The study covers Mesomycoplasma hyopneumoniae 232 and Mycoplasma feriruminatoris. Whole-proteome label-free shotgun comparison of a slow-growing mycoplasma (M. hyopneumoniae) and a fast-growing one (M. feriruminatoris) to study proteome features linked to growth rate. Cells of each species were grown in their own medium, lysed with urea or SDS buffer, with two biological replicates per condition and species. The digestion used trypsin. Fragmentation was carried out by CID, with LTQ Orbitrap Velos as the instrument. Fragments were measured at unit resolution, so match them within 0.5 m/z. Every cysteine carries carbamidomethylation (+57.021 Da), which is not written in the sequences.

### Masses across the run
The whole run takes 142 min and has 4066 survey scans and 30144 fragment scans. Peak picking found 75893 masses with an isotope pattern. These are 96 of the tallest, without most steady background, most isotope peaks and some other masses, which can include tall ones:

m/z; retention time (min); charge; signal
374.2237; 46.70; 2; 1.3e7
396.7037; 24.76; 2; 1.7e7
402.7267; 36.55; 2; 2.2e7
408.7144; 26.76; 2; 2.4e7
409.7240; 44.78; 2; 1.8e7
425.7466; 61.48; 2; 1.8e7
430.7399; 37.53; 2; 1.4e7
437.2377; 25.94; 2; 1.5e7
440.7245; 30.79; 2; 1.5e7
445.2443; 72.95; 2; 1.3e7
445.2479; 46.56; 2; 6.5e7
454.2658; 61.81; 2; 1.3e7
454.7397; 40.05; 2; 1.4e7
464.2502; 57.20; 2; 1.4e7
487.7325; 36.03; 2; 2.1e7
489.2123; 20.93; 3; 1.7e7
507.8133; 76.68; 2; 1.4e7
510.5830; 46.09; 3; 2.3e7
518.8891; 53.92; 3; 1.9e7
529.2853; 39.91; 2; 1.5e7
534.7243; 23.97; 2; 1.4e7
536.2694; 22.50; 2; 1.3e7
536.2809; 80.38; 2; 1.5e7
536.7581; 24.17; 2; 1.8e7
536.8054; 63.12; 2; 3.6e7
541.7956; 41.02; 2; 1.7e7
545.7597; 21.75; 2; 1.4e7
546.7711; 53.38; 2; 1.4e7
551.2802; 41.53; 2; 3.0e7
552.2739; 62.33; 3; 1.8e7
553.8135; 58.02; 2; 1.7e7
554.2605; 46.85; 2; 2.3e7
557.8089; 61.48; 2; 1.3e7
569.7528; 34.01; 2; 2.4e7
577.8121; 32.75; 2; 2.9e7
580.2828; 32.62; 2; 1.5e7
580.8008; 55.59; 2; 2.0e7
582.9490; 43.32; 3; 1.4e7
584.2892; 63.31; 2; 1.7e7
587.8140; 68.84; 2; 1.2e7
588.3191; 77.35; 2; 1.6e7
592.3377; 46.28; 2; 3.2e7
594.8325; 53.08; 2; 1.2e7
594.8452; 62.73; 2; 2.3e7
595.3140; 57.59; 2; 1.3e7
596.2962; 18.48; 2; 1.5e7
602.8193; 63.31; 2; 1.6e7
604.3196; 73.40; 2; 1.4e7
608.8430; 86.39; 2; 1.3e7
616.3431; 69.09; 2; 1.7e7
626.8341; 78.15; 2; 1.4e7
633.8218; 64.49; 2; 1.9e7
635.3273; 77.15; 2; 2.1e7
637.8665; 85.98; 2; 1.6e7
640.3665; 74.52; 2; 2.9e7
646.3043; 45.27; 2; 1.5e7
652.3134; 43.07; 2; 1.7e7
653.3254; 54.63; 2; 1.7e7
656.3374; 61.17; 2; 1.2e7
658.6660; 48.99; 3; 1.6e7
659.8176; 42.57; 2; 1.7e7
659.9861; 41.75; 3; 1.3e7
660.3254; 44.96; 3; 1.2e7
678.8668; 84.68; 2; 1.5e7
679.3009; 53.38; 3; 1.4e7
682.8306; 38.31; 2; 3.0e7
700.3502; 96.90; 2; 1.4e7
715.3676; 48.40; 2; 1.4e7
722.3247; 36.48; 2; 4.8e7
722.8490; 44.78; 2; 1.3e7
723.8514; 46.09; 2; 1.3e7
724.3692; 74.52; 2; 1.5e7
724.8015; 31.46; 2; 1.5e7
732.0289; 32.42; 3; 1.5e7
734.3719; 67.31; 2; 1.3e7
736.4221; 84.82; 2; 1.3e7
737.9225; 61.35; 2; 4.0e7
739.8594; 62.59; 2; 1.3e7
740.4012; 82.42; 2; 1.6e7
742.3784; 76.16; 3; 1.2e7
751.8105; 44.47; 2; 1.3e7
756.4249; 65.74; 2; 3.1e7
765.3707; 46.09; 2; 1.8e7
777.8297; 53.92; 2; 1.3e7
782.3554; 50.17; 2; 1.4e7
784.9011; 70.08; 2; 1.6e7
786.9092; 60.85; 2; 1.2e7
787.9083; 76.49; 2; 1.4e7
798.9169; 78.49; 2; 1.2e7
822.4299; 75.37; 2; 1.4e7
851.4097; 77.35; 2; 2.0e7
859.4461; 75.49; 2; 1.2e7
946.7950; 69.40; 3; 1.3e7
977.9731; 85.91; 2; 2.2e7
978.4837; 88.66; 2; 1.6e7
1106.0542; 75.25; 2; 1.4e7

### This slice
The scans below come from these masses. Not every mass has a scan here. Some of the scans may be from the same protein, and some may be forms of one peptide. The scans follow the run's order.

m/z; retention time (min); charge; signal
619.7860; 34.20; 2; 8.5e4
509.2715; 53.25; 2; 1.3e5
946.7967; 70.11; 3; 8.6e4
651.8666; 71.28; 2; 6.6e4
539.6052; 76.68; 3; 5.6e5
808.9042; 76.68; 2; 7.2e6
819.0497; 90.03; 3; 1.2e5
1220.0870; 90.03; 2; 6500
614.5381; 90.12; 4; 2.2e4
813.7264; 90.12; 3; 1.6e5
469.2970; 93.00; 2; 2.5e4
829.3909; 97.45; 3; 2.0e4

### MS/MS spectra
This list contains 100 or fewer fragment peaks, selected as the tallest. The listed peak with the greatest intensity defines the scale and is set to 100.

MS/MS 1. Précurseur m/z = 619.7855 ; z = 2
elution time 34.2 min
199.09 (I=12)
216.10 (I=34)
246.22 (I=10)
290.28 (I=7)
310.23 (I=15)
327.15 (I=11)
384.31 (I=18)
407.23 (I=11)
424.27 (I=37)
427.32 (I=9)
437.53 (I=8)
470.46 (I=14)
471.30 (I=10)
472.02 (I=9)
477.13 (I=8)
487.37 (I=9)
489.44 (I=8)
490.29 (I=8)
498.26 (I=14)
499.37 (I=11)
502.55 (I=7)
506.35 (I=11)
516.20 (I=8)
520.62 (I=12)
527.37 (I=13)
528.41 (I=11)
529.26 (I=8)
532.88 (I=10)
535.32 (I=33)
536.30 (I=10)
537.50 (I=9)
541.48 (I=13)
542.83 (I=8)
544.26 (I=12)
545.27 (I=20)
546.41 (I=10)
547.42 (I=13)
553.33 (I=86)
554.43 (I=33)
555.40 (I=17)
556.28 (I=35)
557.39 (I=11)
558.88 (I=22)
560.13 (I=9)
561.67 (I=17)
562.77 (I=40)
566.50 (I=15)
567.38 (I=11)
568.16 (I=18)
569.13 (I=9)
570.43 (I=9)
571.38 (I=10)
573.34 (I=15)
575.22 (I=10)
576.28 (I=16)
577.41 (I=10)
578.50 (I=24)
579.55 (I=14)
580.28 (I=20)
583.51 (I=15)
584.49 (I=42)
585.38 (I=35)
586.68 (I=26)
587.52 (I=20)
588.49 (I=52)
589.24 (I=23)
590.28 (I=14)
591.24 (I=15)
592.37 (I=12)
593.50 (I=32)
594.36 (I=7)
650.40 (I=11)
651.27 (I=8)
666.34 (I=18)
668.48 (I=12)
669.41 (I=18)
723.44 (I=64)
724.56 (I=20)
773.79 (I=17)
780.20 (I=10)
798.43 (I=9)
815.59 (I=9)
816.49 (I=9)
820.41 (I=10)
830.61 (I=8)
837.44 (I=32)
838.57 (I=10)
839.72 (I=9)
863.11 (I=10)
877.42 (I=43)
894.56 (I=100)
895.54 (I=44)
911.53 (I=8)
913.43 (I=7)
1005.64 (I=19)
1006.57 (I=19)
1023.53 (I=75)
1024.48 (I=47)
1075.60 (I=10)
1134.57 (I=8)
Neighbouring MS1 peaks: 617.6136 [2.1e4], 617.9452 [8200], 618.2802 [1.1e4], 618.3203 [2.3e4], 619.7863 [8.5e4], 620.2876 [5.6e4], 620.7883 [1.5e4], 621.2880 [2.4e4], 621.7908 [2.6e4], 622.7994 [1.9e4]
Rank 1: NTEGNGIENYK
ID confidence: very strong, 99%
Next best: nothing close
Source protein: Lipoprotein (mhp465, Q600J0, Mesomycoplasma hyopneumoniae)
Identified fragments: 199.09 (b2-NH3) | 216.10 (b2) | 310.23 (y2) | 327.15 (b3-H2O) | 407.23 (y3-NH3) | 424.27 (y3) | 498.26 (b5-H2O) | 516.20 (b5) | 535.32 (y4-H2O) | 553.33 (y4) | 554.43 (y4 M+1) | 556.28 (b6-NH3) | 557.39 (b6-NH3 M+1) | 562.77 (y10(2+)) | 573.34 (b6) | 666.34 (y5) | 723.44 (y6) | 724.56 (y6 M+1) | 820.41 (y7-NH3) | 837.44 (y7) | 838.57 (y7 M+1) | 894.56 (y8) | 895.54 (y8 M+1) | 911.53 (b9-H2O) | 1023.53 (y9) | 1024.48 (y9 M+1)

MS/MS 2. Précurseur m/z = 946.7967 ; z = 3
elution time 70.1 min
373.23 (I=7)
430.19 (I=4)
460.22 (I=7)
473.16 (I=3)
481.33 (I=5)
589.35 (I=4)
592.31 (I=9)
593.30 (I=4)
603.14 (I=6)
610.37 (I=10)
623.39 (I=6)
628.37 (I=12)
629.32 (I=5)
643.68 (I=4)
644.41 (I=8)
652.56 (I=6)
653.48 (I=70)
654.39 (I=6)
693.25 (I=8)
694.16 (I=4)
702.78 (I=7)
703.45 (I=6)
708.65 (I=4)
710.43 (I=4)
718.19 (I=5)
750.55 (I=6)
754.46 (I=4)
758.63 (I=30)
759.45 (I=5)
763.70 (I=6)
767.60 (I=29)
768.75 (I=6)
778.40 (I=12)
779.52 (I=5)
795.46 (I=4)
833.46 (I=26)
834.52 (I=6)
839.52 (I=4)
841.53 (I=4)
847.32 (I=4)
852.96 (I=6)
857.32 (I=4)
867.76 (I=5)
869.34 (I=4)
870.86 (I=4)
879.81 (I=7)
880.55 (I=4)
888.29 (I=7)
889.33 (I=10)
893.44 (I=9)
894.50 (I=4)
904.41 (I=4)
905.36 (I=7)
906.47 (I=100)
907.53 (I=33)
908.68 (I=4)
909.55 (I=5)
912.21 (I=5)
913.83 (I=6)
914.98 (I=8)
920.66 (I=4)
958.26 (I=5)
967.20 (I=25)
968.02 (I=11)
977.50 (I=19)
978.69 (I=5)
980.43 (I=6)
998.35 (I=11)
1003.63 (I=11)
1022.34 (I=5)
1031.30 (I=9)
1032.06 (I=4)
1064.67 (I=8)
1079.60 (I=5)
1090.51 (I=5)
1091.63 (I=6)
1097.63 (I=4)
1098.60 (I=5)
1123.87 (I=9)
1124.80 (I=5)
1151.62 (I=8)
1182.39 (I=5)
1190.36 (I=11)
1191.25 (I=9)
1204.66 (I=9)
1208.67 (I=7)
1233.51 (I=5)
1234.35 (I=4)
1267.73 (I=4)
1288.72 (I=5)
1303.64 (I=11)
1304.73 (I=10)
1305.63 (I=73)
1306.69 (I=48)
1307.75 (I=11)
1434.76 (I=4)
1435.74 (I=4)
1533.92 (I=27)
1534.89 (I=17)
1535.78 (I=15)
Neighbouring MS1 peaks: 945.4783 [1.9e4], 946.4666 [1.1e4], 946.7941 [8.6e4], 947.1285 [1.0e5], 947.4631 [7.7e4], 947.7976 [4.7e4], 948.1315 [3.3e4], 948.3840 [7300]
Rank 1: no reliable match

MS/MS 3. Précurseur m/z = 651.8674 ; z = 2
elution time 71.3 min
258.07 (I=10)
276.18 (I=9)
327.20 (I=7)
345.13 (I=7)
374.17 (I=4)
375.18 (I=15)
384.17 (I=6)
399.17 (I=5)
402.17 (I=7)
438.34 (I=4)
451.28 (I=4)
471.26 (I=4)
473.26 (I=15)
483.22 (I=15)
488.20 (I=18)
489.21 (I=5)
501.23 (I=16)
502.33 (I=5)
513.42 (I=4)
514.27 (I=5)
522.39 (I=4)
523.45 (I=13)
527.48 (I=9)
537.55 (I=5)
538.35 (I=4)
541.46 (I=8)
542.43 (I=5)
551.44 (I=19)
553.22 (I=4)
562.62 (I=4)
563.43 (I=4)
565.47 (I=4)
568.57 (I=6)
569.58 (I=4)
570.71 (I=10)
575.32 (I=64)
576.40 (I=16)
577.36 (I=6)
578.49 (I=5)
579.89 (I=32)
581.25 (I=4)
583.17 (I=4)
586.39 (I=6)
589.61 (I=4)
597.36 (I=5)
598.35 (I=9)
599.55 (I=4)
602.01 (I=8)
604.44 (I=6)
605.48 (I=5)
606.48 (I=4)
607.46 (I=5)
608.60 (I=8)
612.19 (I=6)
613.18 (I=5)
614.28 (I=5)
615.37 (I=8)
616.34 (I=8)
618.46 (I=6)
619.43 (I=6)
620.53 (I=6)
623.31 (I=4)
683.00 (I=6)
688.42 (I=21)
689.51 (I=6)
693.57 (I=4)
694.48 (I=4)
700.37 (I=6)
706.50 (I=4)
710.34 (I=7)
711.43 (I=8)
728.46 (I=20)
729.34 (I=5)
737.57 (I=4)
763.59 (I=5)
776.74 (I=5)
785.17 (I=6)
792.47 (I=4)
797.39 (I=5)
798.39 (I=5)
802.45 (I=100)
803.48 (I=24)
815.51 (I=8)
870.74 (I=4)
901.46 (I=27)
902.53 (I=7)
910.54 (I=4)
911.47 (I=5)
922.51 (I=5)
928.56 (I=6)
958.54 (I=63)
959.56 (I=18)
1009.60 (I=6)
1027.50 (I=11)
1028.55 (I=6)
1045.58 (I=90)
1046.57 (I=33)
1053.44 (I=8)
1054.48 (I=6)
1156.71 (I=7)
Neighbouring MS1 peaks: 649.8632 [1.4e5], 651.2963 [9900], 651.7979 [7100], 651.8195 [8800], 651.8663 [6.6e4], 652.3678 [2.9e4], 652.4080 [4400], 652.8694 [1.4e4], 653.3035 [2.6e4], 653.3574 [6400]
Rank 1: SGISGVNISLVEK
ID confidence: very strong, 99%
Next best: nothing close
Source protein: Lipoprotein (mhp465, Q600J0, Mesomycoplasma hyopneumoniae)
Identified fragments: 258.07 (b3) | 276.18 (y2) | 327.20 (b4-H2O) | 345.13 (b4) | 374.17 (a5) | 375.18 (y3) | 384.17 (b5-H2O) | 402.17 (b5) | 473.26 (a6) | 483.22 (b6-H2O) | 488.20 (y4) | 489.21 (y4 M+1) | 501.23 (b6) | 502.33 (b6 M+1) | 523.45 (y10(2+)) | 575.32 (y5) | 576.40 (y5 M+1) | 579.89 (y11(2+)) | 597.36 (b7-H2O) | 598.35 (b7-NH3) | 599.55 (b7-NH3 M+1) | 615.37 (b7) | 688.42 (y6) | 689.51 (y6 M+1) | 710.34 (b8-H2O) | 711.43 (b8-NH3) | 728.46 (b8) | 729.34 (b8 M+1) | 797.39 (b9-H2O) | 802.45 (y7) | 803.48 (y7 M+1) | 815.51 (b9) | 901.46 (y8) | 902.53 (y8 M+1) | 910.54 (b10-H2O) | 911.47 (b10-NH3) | 928.56 (b10) | 958.54 (y9) | 959.56 (y9 M+1) | 1009.60 (b11-H2O) | 1027.50 (b11) | 1045.58 (y10) | 1046.57 (y10 M+1) | 1156.71 (b12)

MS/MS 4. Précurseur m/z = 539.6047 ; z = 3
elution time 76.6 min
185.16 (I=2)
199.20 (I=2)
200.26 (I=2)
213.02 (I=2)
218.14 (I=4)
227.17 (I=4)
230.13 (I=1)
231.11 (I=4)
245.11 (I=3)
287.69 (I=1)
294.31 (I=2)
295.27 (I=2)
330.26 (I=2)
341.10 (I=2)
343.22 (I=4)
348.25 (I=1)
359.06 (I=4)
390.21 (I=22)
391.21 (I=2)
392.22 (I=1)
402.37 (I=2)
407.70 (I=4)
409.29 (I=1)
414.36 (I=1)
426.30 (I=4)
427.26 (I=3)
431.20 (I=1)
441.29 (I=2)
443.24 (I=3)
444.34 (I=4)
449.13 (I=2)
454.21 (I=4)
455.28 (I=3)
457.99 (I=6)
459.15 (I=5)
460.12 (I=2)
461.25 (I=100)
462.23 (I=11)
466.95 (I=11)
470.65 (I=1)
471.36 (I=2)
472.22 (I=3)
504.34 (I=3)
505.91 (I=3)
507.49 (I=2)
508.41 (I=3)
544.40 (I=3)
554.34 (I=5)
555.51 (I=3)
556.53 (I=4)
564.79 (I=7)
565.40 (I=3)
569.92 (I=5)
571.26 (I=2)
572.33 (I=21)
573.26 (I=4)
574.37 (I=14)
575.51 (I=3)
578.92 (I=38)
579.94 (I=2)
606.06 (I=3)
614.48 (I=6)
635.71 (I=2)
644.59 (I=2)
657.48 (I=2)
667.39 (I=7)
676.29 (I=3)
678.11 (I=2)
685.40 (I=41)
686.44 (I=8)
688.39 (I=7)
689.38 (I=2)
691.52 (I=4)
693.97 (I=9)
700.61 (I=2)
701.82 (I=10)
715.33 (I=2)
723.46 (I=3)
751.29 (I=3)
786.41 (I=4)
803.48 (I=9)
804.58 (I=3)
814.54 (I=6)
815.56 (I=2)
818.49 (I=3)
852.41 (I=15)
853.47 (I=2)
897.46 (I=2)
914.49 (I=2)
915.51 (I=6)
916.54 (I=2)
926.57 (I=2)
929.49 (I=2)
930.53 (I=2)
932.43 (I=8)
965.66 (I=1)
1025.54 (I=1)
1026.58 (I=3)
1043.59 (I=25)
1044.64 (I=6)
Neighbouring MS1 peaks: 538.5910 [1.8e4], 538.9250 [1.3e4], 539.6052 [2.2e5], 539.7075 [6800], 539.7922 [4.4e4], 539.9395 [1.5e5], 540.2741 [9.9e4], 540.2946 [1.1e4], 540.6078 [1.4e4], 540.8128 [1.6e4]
Rank 1: TEVELIEDNIAGDAK
ID confidence: very strong, 99%
Next best: nothing close
Source protein: Protein p97 cilium adhesin (P97, Q601L9, Mesomycoplasma hyopneumoniae)
Identified fragments: 218.14 (y2) | 231.11 (b2) | 330.26 (b3) | 390.21 (y4) | 391.21 (y4 M+1) | 402.37 (y8(2+)) | 407.70 (b7(2+)) | 443.24 (y5-H2O) | 461.25 (y5) | 462.23 (y5 M+1) | 466.95 (y9(2+)) | 554.34 (b5-H2O) | 572.33 (b5) | 573.26 (b5 M+1) | 574.37 (y6) | 575.51 (y6 M+1) | 578.92 (b10(2+)) | 667.39 (b6-H2O) | 685.40 (b6) | 686.44 (b6 M+1) | 688.39 (y7) | 689.38 (y7 M+1) | 693.97 (y13(2+)) | 803.48 (y8) | 804.58 (y8 M+1) | 814.54 (b7) | 815.56 (b7 M+1) | 929.49 (b8) | 932.43 (y9) | 1043.59 (b9) | 1044.64 (b9 M+1)

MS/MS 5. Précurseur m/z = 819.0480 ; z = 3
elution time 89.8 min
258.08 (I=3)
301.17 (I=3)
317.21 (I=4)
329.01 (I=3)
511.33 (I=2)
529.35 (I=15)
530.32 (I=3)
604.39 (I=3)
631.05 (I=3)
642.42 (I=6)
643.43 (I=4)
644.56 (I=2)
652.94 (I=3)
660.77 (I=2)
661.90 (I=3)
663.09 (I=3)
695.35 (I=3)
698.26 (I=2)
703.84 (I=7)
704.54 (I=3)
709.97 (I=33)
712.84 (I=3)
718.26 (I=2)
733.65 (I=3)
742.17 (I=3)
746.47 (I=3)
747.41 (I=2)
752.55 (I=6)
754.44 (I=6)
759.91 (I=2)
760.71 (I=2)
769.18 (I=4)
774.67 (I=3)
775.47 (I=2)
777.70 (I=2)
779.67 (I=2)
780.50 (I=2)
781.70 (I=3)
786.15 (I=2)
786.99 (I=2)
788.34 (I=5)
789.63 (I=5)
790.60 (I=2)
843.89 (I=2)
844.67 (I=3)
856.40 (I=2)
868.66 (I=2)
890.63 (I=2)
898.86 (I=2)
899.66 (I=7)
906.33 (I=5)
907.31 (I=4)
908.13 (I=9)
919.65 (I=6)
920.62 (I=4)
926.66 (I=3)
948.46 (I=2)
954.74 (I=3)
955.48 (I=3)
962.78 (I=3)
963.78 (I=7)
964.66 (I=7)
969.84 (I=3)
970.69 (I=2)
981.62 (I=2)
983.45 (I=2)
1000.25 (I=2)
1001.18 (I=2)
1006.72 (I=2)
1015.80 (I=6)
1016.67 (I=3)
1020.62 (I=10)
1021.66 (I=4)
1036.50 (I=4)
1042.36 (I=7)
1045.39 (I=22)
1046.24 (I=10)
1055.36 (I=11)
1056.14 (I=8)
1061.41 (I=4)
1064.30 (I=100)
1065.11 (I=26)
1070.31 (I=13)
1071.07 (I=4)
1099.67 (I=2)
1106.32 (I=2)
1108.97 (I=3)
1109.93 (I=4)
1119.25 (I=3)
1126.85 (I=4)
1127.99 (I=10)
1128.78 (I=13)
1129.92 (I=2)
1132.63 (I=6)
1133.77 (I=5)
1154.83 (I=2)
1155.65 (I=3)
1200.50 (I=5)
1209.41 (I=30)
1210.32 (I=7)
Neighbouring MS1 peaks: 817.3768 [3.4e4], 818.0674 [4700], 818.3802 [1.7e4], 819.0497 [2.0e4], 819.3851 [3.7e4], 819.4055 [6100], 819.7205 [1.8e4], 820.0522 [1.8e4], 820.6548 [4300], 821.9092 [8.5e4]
Rank 1: AEGAPSQQSPTTELTNYLPDLGK with a calcium ion in place of two protons (+37.947 Da) (unlocalised)
ID confidence: strong, 90%
Next best: nothing close
Source protein: Protein p97 cilium adhesin (P97, Q601L9, Mesomycoplasma hyopneumoniae)
Identified fragments: 258.08 (b3) | 317.21 (y3) | 529.35 (y5) | 530.32 (y5 M+1) | 642.42 (y6) | 856.40 (b9) | 908.13 (y16(2+)) | 919.65 (y8) | 920.62 (y8 M+1) | 1020.62 (y9) | 1021.66 (y9 M+1) | 1055.36 (y19-H2O(2+) or y19-NH3(2+)) | 1064.30 (y19(2+)) | 1070.31 (b20(2+)) | 1127.99 (y21(2+)) | 1155.65 (b12)

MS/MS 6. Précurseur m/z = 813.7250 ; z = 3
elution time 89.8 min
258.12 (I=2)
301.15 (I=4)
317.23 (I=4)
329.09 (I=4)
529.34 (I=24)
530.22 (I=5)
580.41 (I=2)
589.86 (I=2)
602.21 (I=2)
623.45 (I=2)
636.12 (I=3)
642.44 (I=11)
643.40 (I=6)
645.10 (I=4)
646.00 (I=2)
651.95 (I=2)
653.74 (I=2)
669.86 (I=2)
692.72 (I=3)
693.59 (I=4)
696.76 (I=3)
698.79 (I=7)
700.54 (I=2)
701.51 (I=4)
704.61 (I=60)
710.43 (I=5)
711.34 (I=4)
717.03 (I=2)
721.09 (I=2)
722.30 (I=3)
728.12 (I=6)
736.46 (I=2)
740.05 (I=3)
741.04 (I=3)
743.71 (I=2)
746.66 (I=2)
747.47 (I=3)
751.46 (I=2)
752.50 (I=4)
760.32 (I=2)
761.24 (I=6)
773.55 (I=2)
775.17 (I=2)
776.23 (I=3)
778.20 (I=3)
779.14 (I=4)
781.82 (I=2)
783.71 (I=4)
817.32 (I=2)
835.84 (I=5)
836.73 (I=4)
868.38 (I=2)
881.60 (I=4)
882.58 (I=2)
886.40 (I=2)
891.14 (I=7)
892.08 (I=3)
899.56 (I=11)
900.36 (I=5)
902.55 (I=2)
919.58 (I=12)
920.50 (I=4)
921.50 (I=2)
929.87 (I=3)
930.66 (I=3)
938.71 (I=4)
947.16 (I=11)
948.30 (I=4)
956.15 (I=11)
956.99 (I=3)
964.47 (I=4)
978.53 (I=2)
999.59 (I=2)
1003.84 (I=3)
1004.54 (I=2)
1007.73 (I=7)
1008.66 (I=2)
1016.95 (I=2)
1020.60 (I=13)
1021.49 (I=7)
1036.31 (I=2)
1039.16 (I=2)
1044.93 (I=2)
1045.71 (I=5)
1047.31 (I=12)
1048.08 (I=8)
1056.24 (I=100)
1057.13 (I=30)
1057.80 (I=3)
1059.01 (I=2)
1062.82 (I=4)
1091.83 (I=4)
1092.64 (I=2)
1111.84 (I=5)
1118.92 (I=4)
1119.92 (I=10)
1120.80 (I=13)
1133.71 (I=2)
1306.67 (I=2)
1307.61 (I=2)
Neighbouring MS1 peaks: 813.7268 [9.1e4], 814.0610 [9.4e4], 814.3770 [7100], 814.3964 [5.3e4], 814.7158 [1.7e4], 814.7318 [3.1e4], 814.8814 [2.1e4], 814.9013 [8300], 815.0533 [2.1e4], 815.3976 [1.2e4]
Against scan 5, the neutral mass is about 15.97 Da lighter. Shared peaks include that scan's b3, y3, y5, y6, y8 and y9. Moved by the same mass, divided by the ion's charge: scan 5's y19(2+) to 1056.24, y21(2+) to 1119.92.
Rank 1: AEGAPSQQSPTTELTNYLPDLGK with a sodium ion in place of a proton (+21.982 Da) (unlocalised)
ID confidence: strong, 90%
Next best: nothing close
Source protein: Protein p97 cilium adhesin (P97, Q601L9, Mesomycoplasma hyopneumoniae)
Identified fragments: 258.12 (b3) | 317.23 (y3) | 329.09 (b4) | 529.34 (y5) | 530.22 (y5 M+1) | 642.44 (y6) | 643.40 (y6 M+1) | 693.59 (y12(2+)) | 899.56 (b17(2+)) | 919.58 (y8) | 920.50 (y8 M+1) | 947.16 (b18-H2O(2+)) | 956.15 (b18(2+)) | 1007.73 (y18(2+)) | 1020.60 (y9) | 1021.49 (y9 M+1) | 1047.31 (y19-H2O(2+)) | 1056.24 (y19(2+)) | 1119.92 (y21(2+)) | 1133.71 (y10) | 1306.67 (b13)

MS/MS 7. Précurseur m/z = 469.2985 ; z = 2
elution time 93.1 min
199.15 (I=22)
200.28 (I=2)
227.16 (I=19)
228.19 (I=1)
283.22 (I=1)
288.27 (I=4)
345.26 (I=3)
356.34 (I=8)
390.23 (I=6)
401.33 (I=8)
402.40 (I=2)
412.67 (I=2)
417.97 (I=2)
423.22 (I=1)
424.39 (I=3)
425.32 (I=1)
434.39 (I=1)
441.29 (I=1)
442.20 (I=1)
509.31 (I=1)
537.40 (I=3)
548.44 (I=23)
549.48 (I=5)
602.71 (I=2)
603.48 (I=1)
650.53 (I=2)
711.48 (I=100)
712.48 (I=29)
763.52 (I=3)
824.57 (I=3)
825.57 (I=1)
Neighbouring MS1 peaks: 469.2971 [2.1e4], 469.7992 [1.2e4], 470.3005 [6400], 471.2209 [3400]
Rank 1: LLYFILR
ID confidence: strong, 95%
Next best: nothing close
Source protein: Protein p97 cilium adhesin (P97, Q601L9, Mesomycoplasma hyopneumoniae)
Identified fragments: 199.15 (a2) | 227.16 (b2) | 288.27 (y2) | 356.34 (y5(2+)) | 390.23 (b3) | 401.33 (y3) | 402.40 (y3 M+1) | 537.40 (b4) | 548.44 (y4) | 549.48 (y4 M+1) | 711.48 (y5) | 712.48 (y5 M+1) | 763.52 (b6) | 824.57 (y6) | 825.57 (y6 M+1)

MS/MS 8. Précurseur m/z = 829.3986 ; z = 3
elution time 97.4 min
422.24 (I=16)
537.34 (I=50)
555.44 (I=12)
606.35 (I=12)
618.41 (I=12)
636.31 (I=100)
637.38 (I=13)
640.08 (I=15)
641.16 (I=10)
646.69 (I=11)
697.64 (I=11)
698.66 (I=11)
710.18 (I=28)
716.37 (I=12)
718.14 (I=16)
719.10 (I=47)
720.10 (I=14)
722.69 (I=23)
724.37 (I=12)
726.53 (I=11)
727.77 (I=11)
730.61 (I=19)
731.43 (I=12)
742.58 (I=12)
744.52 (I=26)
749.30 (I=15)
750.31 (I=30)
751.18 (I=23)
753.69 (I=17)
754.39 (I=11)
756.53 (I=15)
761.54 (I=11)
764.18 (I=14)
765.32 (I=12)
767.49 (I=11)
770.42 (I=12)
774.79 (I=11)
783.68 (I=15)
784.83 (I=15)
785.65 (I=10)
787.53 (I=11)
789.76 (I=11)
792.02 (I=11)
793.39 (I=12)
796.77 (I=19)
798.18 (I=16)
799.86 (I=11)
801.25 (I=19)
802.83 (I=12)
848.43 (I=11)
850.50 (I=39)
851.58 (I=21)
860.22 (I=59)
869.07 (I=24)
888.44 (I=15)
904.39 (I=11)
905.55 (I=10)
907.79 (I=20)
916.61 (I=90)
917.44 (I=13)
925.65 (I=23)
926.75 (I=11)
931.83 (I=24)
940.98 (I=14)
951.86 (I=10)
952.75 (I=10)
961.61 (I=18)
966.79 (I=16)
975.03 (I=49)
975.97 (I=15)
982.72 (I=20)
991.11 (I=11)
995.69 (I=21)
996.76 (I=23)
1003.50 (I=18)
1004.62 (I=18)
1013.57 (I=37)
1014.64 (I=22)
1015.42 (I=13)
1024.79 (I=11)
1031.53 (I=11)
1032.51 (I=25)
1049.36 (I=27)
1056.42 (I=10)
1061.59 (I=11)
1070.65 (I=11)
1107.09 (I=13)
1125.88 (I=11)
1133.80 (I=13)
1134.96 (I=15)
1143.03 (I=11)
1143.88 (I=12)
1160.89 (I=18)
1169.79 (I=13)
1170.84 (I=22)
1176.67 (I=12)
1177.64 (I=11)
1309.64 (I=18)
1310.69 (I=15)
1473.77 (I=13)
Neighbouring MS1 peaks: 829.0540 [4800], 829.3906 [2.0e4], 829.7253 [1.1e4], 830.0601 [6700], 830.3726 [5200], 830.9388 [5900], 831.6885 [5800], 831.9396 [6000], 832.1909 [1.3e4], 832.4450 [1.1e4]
Rank 1: SIFEENQGGSPYYYTLVDFQK selected as M+1
ID confidence: strong, 90%
Next best: nothing close
Source protein: Lipoprotein (mhp465, Q600J0, Mesomycoplasma hyopneumoniae)
Identified fragments: 422.24 (y3) | 537.34 (y4) | 606.35 (b5) | 636.31 (y5) | 637.38 (y5 M+1) | 719.10 (y11(2+)) | 848.43 (b7) | 850.50 (y7) | 851.58 (y7 M+1) | 860.22 (b15-H2O(2+)) | 869.07 (b15(2+)) | 888.44 (b8-NH3) | 916.61 (b16-H2O(2+)) | 925.65 (b16(2+)) | 975.03 (b17(2+)) | 1013.57 (y8) | 1014.64 (y8 M+1) | 1032.51 (b18(2+)) | 1143.03 (y19(2+)) | 1176.67 (y9) | 1309.64 (b12) | 1310.69 (b12 M+1)

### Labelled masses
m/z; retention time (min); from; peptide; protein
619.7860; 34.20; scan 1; NTEGNGIENYK; mhp465
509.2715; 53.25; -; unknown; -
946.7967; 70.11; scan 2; unknown; -
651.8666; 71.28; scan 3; SGISGVNISLVEK; mhp465
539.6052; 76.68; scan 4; TEVELIEDNIAGDAK; P97
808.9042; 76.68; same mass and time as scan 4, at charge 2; TEVELIEDNIAGDAK; P97
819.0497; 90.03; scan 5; AEGAPSQQSPTTELTNYLPDLGK + a calcium ion in place of two protons (+37.947 Da) (site open); P97
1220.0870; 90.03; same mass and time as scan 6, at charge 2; AEGAPSQQSPTTELTNYLPDLGK plus a sodium ion in place of a proton (+21.982 Da), site not determined; P97
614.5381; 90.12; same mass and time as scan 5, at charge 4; AEGAPSQQSPTTELTNYLPDLGK, carrying a calcium ion in place of two protons (+37.947 Da) at an undetermined site; P97
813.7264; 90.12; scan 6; AEGAPSQQSPTTELTNYLPDLGK, carrying a sodium ion in place of a proton (+21.982 Da) at an undetermined site; P97
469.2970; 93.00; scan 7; LLYFILR; P97
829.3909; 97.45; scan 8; SIFEENQGGSPYYYTLVDFQK selected as M+1; mhp465

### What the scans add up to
- Scans 1, 3 and 8: 3 peptides of Lipoprotein (mhp465, Q600J0, Mesomycoplasma hyopneumoniae). These scans cover residues 205-215 and 278-311 of its 313 residues.
- Scans 4, 5, 6 and 7: 3 peptides of Protein p97 cilium adhesin (P97, Q601L9, Mesomycoplasma hyopneumoniae). These scans cover residues 1019-1041 and 1056-1077 of its 1108 residues.